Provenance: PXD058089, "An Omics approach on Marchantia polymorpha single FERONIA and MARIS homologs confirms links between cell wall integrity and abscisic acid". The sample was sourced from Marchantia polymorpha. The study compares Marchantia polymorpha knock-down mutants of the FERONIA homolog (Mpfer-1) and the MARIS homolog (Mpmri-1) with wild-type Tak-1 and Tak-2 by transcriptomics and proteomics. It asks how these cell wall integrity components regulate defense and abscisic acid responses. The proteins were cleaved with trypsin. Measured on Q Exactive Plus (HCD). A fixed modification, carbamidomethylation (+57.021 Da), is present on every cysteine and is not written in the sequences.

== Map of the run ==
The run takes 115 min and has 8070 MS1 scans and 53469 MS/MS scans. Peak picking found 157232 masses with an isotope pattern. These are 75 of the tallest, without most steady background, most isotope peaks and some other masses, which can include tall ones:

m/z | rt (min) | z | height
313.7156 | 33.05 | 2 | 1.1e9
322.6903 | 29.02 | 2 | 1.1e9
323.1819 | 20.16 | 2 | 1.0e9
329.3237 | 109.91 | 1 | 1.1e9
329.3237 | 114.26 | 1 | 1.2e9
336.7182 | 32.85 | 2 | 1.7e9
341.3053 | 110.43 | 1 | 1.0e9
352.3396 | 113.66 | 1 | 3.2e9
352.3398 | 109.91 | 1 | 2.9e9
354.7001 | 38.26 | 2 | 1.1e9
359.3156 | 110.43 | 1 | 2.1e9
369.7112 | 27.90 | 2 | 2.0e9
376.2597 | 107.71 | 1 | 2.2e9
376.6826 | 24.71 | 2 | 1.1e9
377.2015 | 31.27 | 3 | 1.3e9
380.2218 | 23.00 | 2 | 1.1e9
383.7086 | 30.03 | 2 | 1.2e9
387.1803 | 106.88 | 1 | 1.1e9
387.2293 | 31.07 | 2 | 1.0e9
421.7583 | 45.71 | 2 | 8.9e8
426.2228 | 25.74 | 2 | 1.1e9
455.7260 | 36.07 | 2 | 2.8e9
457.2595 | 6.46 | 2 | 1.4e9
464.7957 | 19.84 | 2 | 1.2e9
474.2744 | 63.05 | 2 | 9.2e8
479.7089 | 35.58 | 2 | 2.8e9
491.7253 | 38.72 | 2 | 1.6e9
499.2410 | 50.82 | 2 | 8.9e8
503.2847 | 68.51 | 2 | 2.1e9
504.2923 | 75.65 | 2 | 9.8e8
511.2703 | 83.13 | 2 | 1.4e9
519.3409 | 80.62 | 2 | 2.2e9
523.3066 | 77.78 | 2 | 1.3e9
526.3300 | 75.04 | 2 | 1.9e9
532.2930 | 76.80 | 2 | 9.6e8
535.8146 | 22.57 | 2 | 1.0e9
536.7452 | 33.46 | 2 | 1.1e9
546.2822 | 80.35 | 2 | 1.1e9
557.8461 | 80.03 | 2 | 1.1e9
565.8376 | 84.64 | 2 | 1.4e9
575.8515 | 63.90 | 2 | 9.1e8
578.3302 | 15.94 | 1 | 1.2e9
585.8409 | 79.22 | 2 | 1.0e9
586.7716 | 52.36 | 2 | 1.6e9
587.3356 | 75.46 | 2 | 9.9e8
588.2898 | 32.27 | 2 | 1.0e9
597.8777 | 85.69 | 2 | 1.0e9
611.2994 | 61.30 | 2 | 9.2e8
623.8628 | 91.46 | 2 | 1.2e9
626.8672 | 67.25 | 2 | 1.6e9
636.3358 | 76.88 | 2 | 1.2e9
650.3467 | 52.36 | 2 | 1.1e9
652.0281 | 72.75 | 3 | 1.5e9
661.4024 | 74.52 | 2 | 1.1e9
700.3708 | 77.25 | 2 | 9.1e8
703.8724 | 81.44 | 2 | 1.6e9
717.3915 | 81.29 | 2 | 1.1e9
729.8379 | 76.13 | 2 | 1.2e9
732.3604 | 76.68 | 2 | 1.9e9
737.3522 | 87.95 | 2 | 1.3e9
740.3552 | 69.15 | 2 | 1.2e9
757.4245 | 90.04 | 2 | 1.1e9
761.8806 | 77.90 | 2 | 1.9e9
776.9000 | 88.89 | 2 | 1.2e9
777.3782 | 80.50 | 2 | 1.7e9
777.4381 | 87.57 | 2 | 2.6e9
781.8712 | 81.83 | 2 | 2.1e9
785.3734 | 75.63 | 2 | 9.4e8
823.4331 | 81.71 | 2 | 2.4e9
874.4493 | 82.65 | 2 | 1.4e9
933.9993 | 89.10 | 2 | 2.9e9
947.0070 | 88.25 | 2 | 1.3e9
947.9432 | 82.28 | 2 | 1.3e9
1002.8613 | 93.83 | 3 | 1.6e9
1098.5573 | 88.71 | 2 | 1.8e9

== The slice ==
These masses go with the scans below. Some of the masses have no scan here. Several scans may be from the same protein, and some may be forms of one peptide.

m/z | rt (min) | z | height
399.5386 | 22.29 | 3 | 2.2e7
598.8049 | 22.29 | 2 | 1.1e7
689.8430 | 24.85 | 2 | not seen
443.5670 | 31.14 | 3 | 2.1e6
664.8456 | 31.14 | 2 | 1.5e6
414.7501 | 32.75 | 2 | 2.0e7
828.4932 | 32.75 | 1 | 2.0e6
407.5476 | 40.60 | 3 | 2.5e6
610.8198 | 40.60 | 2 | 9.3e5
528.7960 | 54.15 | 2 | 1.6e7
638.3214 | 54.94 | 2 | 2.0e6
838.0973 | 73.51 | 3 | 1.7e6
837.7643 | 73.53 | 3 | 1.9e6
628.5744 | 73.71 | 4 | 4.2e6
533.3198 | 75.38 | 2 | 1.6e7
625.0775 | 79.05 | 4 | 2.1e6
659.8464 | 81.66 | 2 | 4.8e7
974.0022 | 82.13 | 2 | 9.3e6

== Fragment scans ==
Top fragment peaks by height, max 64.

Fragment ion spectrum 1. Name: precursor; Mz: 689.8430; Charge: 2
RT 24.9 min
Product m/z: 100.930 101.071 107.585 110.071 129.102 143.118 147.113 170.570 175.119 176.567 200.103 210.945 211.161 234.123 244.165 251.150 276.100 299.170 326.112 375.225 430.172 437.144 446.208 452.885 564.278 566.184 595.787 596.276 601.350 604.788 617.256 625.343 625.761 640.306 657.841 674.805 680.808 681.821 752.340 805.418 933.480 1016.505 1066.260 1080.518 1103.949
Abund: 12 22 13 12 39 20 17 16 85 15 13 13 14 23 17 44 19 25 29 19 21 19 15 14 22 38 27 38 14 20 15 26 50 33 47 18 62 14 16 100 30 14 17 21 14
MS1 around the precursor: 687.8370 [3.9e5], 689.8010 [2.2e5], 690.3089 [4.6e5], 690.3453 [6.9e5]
Fragment matches:
y1+ +R	175.119
y6+	805.418
y7+ +Q	933.480
y8+ +M(+15.99)	1080.518
y9++ +Q	604.788
y10++ +A	640.306
b3+ +VAQ	299.170
b4+ +M(+15.99)	446.208
y9-H2O++	595.787
y9-NH3++	596.276
a2+	143.118
precursor-CH4SO++	657.841
immonium Q	101.071
Best hit: VAQM(+15.99)QPEFEKR
P(correct): 0.99
Protein: Peroxiredoxin (AXG93_1487s1140, A0A176WN47)

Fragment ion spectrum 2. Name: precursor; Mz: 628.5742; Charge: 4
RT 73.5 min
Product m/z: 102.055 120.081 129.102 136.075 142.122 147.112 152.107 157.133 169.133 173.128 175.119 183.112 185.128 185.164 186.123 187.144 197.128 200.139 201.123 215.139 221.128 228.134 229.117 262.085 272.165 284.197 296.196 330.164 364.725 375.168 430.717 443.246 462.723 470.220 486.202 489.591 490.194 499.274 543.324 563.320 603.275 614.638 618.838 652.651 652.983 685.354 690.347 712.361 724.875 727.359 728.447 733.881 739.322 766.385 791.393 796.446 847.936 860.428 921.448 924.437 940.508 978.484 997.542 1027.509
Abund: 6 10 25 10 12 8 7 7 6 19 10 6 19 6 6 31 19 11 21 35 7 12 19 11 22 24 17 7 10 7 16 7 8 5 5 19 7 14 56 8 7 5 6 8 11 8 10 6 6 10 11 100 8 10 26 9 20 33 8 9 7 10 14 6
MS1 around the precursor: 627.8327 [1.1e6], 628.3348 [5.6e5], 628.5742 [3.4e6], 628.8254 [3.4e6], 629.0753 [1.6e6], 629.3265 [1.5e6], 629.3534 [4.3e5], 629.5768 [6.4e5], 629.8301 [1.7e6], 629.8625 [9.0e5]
Fragment matches:
y1+ +R	175.119
y5+	543.324
y5++	272.165
y7+ +GK	728.447
y7++	364.725
y9+ +PD	940.508
y10+ +G	997.542
y10++	499.274
y11++ +K	563.320
y13++ +DE	685.354
y14++ +P	733.881
y14+++	489.591
y15++ +D	791.393
y16++ +L	847.936
y17++ +M(+15.99)	921.448
y17+++	614.638
y18++ +N	978.484
y18+++	652.651
y19+++ +L	690.347
y21+++ +VE	766.385
b2+ +LT	215.139
b4+ +VE	443.246
y12-H2O++	618.838
y14-H2O++	724.875
b2-H2O+	197.128
b3-H2O+	296.196
b9-H2O+	1027.509
a2+	187.144
LA-CO internal	157.133
TV-CO internal	173.128
TV-H2O internal	183.112
LA internal	185.128
KG internal	186.123
LN-CO internal	200.139
TV internal	201.123
LN internal	228.134
VE internal	229.117
NM(+15.99) internal	262.085
TVE internal	330.164
LNM(+15.99) internal	375.168
PDEK internal	470.220
NM(+15.99)LD internal	490.194
immonium E	102.055
y18+++ 13C	652.983
Best hit: LTVELNM(+15.99)LDPDEKGPDGKPLASR
P(correct): 0.99
Protein: Peroxiredoxin (AXG93_1487s1140, A0A176WN47)

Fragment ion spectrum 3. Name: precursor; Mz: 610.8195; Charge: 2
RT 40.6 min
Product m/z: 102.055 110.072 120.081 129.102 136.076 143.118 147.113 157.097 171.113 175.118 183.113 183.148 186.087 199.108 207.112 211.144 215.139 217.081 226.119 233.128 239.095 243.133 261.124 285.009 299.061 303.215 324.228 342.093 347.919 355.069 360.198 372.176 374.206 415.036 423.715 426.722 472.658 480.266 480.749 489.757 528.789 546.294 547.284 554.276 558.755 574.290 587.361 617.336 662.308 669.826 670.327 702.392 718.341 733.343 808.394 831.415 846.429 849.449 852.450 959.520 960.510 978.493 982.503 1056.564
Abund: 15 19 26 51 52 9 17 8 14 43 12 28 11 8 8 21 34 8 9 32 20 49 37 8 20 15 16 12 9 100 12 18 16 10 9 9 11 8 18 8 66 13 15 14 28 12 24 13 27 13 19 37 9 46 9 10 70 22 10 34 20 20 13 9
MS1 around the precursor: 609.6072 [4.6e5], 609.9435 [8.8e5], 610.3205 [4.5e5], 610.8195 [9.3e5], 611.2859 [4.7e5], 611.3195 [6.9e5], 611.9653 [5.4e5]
Fragment matches:
y1+ +K	147.113
y2+ +R	303.215
y4+ +ED	547.284
y5+ +D	662.308
y6+ +A	733.343
y7+ +L	846.429
y7++	423.715
y8+ +I	959.520
y8++	480.266
y9+ +P	1056.564
y9++	528.789
b2+ +YP	261.124
b3+ +I	374.206
y1-H2O+	129.102
a2+	233.128
PIL internal	324.228
immonium E	102.055
immonium Y	136.076
Best hit: YPILADEDRK via the M+1 peak
P(correct): 0.99
Protein: Peroxiredoxin (AXG93_1487s1140, A0A176WN47)

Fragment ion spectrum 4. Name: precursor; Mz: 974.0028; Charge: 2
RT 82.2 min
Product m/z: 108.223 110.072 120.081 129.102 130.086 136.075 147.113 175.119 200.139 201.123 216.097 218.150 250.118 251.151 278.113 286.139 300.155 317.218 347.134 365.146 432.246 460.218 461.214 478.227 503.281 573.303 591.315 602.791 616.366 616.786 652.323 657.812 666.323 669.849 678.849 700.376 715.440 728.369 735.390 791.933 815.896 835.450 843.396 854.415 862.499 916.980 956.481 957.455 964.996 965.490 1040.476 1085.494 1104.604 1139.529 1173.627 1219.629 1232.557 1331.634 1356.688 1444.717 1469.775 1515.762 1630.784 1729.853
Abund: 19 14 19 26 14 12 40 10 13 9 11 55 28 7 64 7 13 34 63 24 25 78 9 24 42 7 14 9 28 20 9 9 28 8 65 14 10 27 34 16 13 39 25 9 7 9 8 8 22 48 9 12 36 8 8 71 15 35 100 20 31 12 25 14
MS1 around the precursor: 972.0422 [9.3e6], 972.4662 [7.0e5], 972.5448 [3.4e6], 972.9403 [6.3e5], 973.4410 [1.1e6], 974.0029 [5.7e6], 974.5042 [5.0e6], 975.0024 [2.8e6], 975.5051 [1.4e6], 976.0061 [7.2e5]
Fragment matches: -
Best hit: not identified

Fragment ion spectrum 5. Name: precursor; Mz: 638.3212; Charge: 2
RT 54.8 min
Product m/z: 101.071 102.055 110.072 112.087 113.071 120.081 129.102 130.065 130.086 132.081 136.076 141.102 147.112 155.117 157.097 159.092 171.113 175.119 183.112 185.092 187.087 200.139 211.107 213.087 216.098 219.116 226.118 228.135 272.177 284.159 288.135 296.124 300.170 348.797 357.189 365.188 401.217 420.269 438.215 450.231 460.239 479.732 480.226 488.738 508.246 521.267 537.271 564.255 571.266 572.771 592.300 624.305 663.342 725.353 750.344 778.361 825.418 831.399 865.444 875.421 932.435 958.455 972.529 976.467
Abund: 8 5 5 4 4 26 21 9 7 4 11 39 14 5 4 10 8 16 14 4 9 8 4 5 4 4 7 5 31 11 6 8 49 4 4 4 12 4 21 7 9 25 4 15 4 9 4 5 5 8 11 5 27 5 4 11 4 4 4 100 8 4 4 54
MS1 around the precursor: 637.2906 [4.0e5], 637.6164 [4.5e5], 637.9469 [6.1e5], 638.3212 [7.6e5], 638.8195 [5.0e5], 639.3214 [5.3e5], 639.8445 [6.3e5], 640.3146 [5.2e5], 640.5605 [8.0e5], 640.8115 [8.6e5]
Fragment matches:
y1+ +R	175.119
y4+ +STS	450.231
y5+ +A	521.267
y6+ +A	592.300
y7+ +A	663.342
y8+ +D	778.361
y9+ +P	875.421
y9++	438.215
y10+ +T	976.467
y10++	488.738
b2+ +IW	300.170
b3+ +T	401.217
y10-H2O+	958.455
y10-H2O++	479.732
y10-NH3++	480.226
y11-H2O++	572.771
a2+	272.177
PD-CO internal	185.092
PD internal	213.087
WT internal	288.135
immonium R-NH3	112.087
immonium W	159.092
Best hit: IWTPDAAASTSR
P(correct): 0.99
Protein: ARMC9 CTLH-like domain-containing protein (Mp_1g02730, A0AAF6AKU1)

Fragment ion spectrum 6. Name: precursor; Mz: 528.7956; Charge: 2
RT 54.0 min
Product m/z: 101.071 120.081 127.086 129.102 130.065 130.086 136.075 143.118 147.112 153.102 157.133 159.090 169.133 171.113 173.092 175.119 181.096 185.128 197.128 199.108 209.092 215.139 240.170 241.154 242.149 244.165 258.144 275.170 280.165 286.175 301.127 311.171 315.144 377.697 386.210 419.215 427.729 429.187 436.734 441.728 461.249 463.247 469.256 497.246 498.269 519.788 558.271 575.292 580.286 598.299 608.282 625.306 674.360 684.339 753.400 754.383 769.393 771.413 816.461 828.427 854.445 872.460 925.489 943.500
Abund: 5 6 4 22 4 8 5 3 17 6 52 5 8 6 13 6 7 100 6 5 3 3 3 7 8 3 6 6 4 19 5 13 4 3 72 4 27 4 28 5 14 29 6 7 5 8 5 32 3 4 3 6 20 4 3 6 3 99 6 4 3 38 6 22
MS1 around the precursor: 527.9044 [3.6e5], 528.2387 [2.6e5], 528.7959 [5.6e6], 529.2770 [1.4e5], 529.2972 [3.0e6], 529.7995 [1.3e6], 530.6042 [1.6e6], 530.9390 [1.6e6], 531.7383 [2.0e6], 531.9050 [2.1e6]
Fragment matches:
y1+ +K	147.112
y2+ +Q	275.170
y3+ +W	461.249
y4+ +N	575.292
y5+ +V	674.360
y6+ +P	771.413
y6++	386.210
y7+ +T	872.460
y7++	436.734
y8+ +A	943.500
b2+ +IA	185.128
b3+ +T	286.175
y1-H2O+	129.102
y1-NH3+	130.086
y2-NH3+	258.144
y4-NH3+	558.271
y6-NH3+	754.383
y6-NH3++	377.697
y7-H2O+	854.445
y7-H2O++	427.729
y8-H2O+	925.489
y8-H2O++	463.247
a2+	157.133
precursor-H2O++	519.788
PV-CO internal	169.133
TP-CO internal	171.113
AT internal	173.092
TP-H2O internal	181.096
PV internal	197.128
TP internal	199.108
NW internal	301.127
PVN internal	311.171
WQ internal	315.144
NWQ internal	429.187
PVNW internal	497.246
PVNWQ internal	625.306
immonium Q	101.071
immonium W	159.090
Best hit: IATPVNWQK
P(correct): 0.99
Protein: Peroxiredoxin (AXG93_1487s1140, A0A176WN47)

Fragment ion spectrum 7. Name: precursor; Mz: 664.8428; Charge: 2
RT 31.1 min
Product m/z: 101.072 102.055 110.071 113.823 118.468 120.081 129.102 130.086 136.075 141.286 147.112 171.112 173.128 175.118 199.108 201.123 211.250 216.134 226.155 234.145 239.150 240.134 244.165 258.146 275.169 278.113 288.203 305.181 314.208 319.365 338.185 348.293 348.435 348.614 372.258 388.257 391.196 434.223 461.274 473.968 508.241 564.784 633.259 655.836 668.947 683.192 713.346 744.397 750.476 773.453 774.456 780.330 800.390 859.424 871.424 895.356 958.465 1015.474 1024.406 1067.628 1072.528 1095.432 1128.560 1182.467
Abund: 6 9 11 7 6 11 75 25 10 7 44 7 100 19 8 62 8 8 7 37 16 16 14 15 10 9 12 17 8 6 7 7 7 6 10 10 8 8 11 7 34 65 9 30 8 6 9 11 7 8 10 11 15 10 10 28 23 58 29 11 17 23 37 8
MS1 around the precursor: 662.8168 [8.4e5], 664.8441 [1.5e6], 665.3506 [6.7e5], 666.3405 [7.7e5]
Fragment matches:
y1+ +K	147.112
y4+ +NTV	461.274
y6+ +HD	713.346
y7+ +S	800.390
y8+ +A	871.424
y9+ +S	958.465
y10+ +G	1015.474
y10++	508.241
y11+ +L	1128.560
y11++	564.784
b2+ +SI	201.123
b3+ +L	314.208
y1-H2O+	129.102
y1-NH3+	130.086
a2+	173.128
precursor-H2O++	655.836
LG internal	171.112
LGS-H2O internal	240.134
LGS internal	258.146
immonium H	110.071
Best hit: SILGSASHDNTVK
P(correct): 0.99
Protein: WD repeat-containing protein 55 (AXG93_673s1250, A0A176WIB8)

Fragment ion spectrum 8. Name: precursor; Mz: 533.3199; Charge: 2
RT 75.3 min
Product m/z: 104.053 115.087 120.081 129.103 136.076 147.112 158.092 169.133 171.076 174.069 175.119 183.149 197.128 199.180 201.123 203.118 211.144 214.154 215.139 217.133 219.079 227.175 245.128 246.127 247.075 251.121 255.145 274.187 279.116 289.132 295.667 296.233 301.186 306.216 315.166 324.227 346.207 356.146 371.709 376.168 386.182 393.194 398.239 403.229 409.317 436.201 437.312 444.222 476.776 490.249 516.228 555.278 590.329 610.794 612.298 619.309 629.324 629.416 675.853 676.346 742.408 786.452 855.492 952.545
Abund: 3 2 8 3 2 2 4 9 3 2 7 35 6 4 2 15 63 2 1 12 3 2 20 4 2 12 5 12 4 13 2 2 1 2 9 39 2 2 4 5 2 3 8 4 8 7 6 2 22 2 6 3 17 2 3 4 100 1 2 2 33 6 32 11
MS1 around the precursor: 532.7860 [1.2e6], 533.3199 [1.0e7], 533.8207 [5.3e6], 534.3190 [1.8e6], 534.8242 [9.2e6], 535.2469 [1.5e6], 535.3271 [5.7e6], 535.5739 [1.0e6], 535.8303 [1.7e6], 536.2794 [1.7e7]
Fragment matches:
y1+ +R	175.119
y2+ +V	274.187
y3+ +E	403.229
y5+ +PE	629.324
y5++	315.166
y6+ +L	742.408
y6++	371.709
y7+ +L	855.492
y8+ +P	952.545
y8++	476.776
b2+ +LP	211.144
b3+ +L	324.227
b4+ +L	437.312
y1-NH3+	158.092
y5-NH3+	612.298
b3-H2O+	306.216
a2+	183.149
a3+	296.233
a4+	409.317
LL-CO internal	199.180
LL internal	227.175
PEE internal	356.146
Best hit: LPLLPEEVR
P(correct): 0.99
Protein: ArsA/GET3 Anion-transporting ATPase-like domain-containing protein (AXG93_4542s1390, A0A176W0L7)

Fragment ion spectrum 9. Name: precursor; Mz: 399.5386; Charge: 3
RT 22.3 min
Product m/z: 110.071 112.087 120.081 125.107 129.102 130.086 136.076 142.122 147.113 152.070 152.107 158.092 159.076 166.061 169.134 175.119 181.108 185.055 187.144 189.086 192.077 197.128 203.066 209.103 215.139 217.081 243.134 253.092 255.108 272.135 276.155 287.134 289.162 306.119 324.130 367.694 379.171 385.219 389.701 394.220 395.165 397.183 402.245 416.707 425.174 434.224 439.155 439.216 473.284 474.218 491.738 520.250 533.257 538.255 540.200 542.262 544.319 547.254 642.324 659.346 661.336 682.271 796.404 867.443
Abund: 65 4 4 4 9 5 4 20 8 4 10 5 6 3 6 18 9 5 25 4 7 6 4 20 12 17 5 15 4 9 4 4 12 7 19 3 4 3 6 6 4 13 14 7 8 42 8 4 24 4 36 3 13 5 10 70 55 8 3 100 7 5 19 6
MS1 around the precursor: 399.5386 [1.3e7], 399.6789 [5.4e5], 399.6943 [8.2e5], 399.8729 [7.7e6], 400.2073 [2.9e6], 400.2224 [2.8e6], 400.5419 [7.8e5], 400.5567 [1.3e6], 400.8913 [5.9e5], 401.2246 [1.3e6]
Fragment matches:
y1+ +R	175.119
y2+ +N	289.162
y3+ +I	402.245
y4+ +A	473.284
y5+ +A	544.319
y6+ +D	659.346
y7+ +H	796.404
y8+ +A	867.443
y8++	434.224
y9++ +D	491.738
y10++ +T	542.262
b2+ +LT	215.139
y1-NH3+	158.092
y2-NH3+	272.135
y3-NH3+	385.219
y6-NH3+	642.324
y7-H2O++	389.701
y10-H2O++	533.257
b2-H2O+	197.128
b5-H2O+	520.250
a2+	187.144
AH-CO internal	181.108
TD-CO internal	189.086
AH internal	209.103
TD internal	217.081
HD internal	253.092
DAH internal	324.130
AHDA internal	395.165
TDAH internal	425.174
DAHD internal	439.155
immonium H	110.071
immonium R-NH3	112.087
Best hit: LTDAHDAAINR
P(correct): 0.99
Protein: WD repeat-containing protein 55 (AXG93_673s1250, A0A176WIB8)

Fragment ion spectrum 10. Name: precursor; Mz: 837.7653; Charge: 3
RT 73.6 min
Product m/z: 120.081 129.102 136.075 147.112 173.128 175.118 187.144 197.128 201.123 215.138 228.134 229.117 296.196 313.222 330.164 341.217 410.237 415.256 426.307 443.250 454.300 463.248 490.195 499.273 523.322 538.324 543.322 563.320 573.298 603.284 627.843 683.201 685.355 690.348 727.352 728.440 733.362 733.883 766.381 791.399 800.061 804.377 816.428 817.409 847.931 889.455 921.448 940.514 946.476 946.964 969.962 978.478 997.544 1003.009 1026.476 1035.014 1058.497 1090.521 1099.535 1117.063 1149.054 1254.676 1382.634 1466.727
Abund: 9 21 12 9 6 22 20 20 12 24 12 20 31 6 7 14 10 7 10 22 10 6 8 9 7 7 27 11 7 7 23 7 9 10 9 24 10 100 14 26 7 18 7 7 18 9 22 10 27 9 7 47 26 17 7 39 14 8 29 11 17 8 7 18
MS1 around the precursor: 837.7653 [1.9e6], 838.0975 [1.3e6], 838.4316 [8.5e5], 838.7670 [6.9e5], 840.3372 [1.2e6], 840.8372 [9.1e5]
The same neutral mass as scan 2, in a different charge state and at about the same time. The peaks in common include that scan's y11++, y13++, y14++, y15++, y16++, y17++, y18++ and y21+++.
Fragment matches:
y1+ +R	175.118
y5+	543.322
y7+ +GK	728.440
y9+ +PD	940.514
y10+ +G	997.544
y10++	499.273
y11++ +K	563.320
y12+ +E	1254.676
y12++	627.843
y13++ +D	685.355
y14++ +P	733.883
y15++ +D	791.399
y16++ +L	847.931
y17++ +M(+15.99)	921.448
y18++ +N	978.478
y19++ +L	1035.014
y20++ +E	1099.535
y20+++	733.362
y21++ +V	1149.054
y21+++	766.381
y22+++ +T	800.061
b2+ +LT	215.138
b4+ +VE	443.250
b7+ +LNM(+15.99)	817.409
y17-CH4SO++	889.455
y18-CH4SO++	946.476
y18-NH3++	969.962
y20-H2O++	1090.521
b2-H2O+	197.128
b3-H2O+	296.196
b5-H2O+	538.324
b21-NH3++	1117.063
a2+	187.144
a4+	415.256
precursor-CH4SO+++	816.428
TV-CO internal	173.128
TV internal	201.123
LN internal	228.134
VE internal	229.117
TVE internal	330.164
NM(+15.99)LD internal	490.195
Best hit: LTVELNM(+15.99)LDPDEKGPDGKPLASR
P(correct): 0.99
Protein: Peroxiredoxin (AXG93_1487s1140, A0A176WN47)

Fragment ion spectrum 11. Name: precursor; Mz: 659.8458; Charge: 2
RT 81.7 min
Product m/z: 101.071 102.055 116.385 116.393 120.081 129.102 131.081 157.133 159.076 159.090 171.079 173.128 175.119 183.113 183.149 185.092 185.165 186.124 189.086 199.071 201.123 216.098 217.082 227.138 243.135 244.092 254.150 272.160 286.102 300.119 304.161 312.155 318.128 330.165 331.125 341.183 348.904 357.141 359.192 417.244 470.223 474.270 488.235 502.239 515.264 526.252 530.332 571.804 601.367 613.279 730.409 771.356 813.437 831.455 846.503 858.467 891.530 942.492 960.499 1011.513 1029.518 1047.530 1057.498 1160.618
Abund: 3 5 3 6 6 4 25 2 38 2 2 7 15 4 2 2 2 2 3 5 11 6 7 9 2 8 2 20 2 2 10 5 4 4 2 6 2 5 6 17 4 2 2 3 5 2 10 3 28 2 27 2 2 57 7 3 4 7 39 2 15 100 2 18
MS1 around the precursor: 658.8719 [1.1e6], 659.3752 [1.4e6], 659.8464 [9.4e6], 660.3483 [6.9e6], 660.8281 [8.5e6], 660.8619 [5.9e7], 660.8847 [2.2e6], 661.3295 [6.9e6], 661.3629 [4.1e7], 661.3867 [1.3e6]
Fragment matches:
y1+ +R	175.119
y2+ +E	304.161
y3+ +L	417.244
y4+ +L	530.332
y5+ +A	601.367
y6+ +E	730.409
y7+ +T	831.455
y8+ +E	960.499
y9+ +S	1047.530
y10+ +L	1160.618
b2+ +SA	159.076
b3+ +L	272.160
b4+ +S	359.192
b5+ +E	488.235
y8-H2O+	942.492
y9-H2O+	1029.518
y9-H2O++	515.264
y10-H2O++	571.804
b3-H2O+	254.150
b4-H2O+	341.183
b5-H2O+	470.223
b8-H2O+	771.356
a2+	131.081
LS-CO internal	173.128
LS-H2O internal	183.113
SE-CO internal	189.086
SE-H2O internal	199.071
LS internal	201.123
SE internal	217.082
LE internal	243.135
SET-H2O internal	300.119
LSE-H2O internal	312.155
SET internal	318.128
LSE internal	330.165
immonium E	102.055
Best hit: SALSETEALLER
P(correct): 0.99
Protein: ArsA/GET3 Anion-transporting ATPase-like domain-containing protein (AXG93_4542s1390, A0A176W0L7)

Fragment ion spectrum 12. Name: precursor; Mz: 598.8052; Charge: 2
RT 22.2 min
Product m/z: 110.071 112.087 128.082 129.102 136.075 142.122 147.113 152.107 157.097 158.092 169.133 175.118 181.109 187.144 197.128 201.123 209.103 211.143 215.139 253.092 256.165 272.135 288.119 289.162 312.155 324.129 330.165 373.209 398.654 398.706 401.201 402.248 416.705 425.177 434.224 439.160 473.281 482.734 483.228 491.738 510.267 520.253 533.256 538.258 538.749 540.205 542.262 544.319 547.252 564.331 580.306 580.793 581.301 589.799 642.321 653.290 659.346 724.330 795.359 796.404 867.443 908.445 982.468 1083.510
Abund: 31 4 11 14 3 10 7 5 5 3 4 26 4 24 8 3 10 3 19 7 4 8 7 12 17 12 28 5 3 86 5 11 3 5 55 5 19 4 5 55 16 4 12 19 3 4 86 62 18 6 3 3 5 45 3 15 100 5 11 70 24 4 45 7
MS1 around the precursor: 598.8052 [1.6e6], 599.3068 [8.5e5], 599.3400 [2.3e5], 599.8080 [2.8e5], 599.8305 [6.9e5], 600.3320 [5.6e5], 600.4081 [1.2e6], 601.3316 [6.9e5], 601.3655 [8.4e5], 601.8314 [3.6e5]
The same neutral mass as scan 9, in a different charge state and at about the same time. Recurring here: scan 9's y4+, y5+, y6+, y7+, y8+, y8++, y9++ and y10++.
Fragment matches:
y1+ +R	175.118
y2+ +N	289.162
y3+ +I	402.248
y4+ +A	473.281
y5+ +A	544.319
y6+ +D	659.346
y7+ +H	796.404
y7++	398.706
y8+ +A	867.443
y8++	434.224
y9+ +D	982.468
y9++	491.738
y10+ +T	1083.510
y10++	542.262
b2+ +LT	215.139
b3+ +D	330.165
b4+ +A	401.201
b5+ +H	538.258
b6+ +D	653.290
b7+ +A	724.330
b8+ +A	795.359
b9+ +I	908.445
y1-NH3+	158.092
y2-NH3+	272.135
y6-NH3+	642.321
y9-H2O++	482.734
y9-NH3++	483.228
y10-H2O++	533.256
b2-H2O+	197.128
b3-H2O+	312.155
b5-H2O+	520.253
a2+	187.144
a4+	373.209
a5+	510.267
precursor-H2O++	589.799
AH-CO internal	181.109
AH internal	209.103
HD internal	253.092
AAI internal	256.165
TDA internal	288.119
DAH internal	324.129
TDAH internal	425.177
DAHD internal	439.160
immonium H	110.071
immonium R-NH3	112.087
Best hit: LTDAHDAAINR
P(correct): 0.99
Protein: WD repeat-containing protein 55 (AXG93_673s1250, A0A176WIB8)

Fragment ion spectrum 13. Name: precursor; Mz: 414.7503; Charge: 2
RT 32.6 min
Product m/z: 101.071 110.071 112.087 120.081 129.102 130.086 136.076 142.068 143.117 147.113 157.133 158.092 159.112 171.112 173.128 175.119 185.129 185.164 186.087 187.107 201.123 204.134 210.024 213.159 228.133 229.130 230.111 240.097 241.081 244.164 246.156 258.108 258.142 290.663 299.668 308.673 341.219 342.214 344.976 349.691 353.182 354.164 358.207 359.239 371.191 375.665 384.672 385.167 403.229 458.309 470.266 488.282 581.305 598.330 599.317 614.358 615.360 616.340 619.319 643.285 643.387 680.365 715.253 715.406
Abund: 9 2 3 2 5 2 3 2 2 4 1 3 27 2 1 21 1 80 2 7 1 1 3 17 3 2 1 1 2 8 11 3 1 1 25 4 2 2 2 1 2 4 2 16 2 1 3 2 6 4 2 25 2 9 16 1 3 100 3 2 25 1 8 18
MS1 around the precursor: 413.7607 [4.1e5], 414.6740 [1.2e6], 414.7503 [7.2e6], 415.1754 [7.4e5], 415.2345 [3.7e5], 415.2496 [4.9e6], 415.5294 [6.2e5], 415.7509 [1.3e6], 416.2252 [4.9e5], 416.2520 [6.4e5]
Fragment matches:
y1+ +R	175.119
y2+ +A	246.156
y3+ +L	359.239
y4+ +E	488.282
y5+ +Q	616.340
y5++	308.673
y6+ +V	715.406
y6++	358.207
b2+ +LV	213.159
b3+ +Q	341.219
y1-NH3+	158.092
y2-NH3+	229.130
y3-NH3+	342.214
y5-H2O+	598.330
y5-NH3+	599.317
y5-H2O++	299.668
y6-NH3++	349.691
a2+	185.164
LA-CO internal	157.133
LA internal	185.129
VQ internal	228.133
QE-CO internal	230.111
QE-H2O internal	240.097
QE internal	258.108
QEL-H2O internal	353.182
QEL internal	371.191
immonium Q	101.071
immonium R-NH3	112.087
Best hit: LVQELAR
P(correct): 0.99
Protein: ArsA/GET3 Anion-transporting ATPase-like domain-containing protein (AXG93_4542s1390, A0A176W0L7)

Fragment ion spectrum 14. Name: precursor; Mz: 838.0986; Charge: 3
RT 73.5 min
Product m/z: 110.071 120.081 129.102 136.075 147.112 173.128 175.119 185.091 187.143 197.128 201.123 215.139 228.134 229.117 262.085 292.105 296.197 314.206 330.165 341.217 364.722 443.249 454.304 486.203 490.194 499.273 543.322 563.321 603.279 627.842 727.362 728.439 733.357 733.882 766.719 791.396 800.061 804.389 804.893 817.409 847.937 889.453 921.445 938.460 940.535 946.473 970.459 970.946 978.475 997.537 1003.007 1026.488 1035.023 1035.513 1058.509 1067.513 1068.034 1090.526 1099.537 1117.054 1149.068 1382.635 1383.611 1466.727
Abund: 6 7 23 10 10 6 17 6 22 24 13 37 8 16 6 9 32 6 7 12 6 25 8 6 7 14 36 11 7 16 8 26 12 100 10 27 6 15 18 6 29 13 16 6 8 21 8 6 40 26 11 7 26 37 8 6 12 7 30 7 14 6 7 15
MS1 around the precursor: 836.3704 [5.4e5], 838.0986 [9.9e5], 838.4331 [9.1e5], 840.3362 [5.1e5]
Fragment matches:
y1+ +R	175.119
y5+	543.322
y7+ +GK	728.439
y7++	364.722
y10+ +GPD	997.537
y10++	499.273
y11++ +K	563.321
y12++ +E	627.842
y14++ +PD	733.882
y15++ +D	791.396
y16++ +L	847.937
y17++ +M(+15.99)	921.445
y18++ +N	978.475
y19++ +L	1035.023
y20++ +E	1099.537
y20+++	733.357
y21++ +V	1149.068
y22+++ +T	800.061
b2+ +LT	215.139
b3+ +V	314.206
b4+ +E	443.249
b7+ +LNM(+15.99)	817.409
y17-CH4SO++	889.453
y18-CH4SO++	946.473
y20-H2O++	1090.526
b2-H2O+	197.128
b3-H2O+	296.197
b21-NH3++	1117.054
a2+	187.143
TV-CO internal	173.128
TV internal	201.123
LN internal	228.134
VE internal	229.117
NM(+15.99) internal	262.085
TVE internal	330.165
NM(+15.99)LD internal	490.194
Best hit: LTVELNM(+15.99)LDPDEKGPDGKPLASR via the M+1 peak
P(correct): 0.99
Protein: Peroxiredoxin (AXG93_1487s1140, A0A176WN47)

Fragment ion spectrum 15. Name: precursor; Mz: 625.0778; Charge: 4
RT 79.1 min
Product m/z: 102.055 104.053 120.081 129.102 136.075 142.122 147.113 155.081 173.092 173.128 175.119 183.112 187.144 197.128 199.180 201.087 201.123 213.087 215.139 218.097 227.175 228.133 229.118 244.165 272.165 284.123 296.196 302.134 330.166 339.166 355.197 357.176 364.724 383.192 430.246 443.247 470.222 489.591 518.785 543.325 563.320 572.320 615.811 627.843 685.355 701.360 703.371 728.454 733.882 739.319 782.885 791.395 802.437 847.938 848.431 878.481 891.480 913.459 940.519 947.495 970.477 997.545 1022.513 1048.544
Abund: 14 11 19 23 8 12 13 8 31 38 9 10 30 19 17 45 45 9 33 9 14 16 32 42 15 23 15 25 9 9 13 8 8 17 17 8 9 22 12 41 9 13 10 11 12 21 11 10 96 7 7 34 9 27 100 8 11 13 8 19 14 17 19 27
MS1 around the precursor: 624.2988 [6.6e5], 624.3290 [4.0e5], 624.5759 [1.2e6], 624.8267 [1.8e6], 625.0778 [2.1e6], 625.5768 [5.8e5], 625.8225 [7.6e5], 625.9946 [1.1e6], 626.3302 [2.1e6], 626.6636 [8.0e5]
Fragment matches:
y1+ +R	175.119
y5+	543.325
y5++	272.165
y7++ +GK	364.724
y9+ +PD	940.519
y10+ +G	997.545
y11++ +K	563.320
y12++ +E	627.843
y13++ +D	685.355
y14++ +P	733.882
y14+++	489.591
y15++ +D	791.395
y16++ +L	847.938
y17++ +M	913.459
y18++ +N	970.477
b2+ +LT	215.139
b4+ +VE	443.247
y15-NH3++	782.885
b2-H2O+	197.128
b3-H2O+	296.196
a2+	187.144
TVE internal	330.166
ELN-H2O internal	339.166
ELN internal	357.176
PDEK internal	470.222
immonium E	102.055
immonium M	104.053
Best hit: LTVELNMLDPDEKGPDGKPLASR via the M+2 peak
P(correct): 0.99
Protein: Peroxiredoxin (AXG93_1487s1140, A0A176WN47)

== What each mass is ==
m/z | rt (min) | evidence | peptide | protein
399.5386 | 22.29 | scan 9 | LTDAHDAAINR | WD repeat-containing protein 55 (A0A176WIB8)
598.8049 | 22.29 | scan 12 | LTDAHDAAINR | WD repeat-containing protein 55 (A0A176WIB8)
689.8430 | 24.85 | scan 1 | VAQM(+15.99)QPEFEKR | Peroxiredoxin (A0A176WN47)
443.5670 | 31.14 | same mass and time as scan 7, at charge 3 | SILGSASHDNTVK | WD repeat-containing protein 55 (A0A176WIB8)
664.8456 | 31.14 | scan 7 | SILGSASHDNTVK | WD repeat-containing protein 55 (A0A176WIB8)
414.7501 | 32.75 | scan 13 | LVQELAR | ArsA/GET3 Anion-transporting ATPase-like domain-containing protein (A0A176W0L7)
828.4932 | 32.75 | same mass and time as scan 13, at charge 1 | LVQELAR | ArsA/GET3 Anion-transporting ATPase-like domain-containing protein (A0A176W0L7)
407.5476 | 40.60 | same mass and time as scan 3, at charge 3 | YPILADEDRK via the M+1 peak | Peroxiredoxin (A0A176WN47)
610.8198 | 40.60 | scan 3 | YPILADEDRK via the M+1 peak | Peroxiredoxin (A0A176WN47)
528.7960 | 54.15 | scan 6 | IATPVNWQK | Peroxiredoxin (A0A176WN47)
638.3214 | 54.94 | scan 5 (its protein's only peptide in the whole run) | IWTPDAAASTSR | ARMC9 CTLH-like domain-containing protein (A0AAF6AKU1) (rests on one peptide)
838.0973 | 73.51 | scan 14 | LTVELNM(+15.99)LDPDEKGPDGKPLASR via the M+1 peak | Peroxiredoxin (A0A176WN47)
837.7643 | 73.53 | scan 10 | LTVELNM(+15.99)LDPDEKGPDGKPLASR | Peroxiredoxin (A0A176WN47)
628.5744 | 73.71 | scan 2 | LTVELNM(+15.99)LDPDEKGPDGKPLASR | Peroxiredoxin (A0A176WN47)
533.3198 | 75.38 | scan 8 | LPLLPEEVR | ArsA/GET3 Anion-transporting ATPase-like domain-containing protein (A0A176W0L7)
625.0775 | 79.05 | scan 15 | LTVELNMLDPDEKGPDGKPLASR via the M+2 peak | Peroxiredoxin (A0A176WN47)
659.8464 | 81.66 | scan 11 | SALSETEALLER | ArsA/GET3 Anion-transporting ATPase-like domain-containing protein (A0A176W0L7)
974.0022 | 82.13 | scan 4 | unknown | -

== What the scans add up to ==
- Scans 1, 2, 3, 6, 10, 14 and 15: 4 peptides of Peroxiredoxin (AXG93_1487s1140, A0A176WN47). These scans cover residues 54-64, 96-128 and 171-179 of its 220 residues.
- Scans 7, 9 and 12: 2 peptides of WD repeat-containing protein 55 (AXG93_673s1250, A0A176WIB8). These scans cover residues 98-108 and 284-296 of its 381 residues.
- Scans 8, 11 and 13: 3 peptides of ArsA/GET3 Anion-transporting ATPase-like domain-containing protein (AXG93_4542s1390, A0A176W0L7). These scans cover residues 242-248, 299-307 and 351-362 of its 370 residues.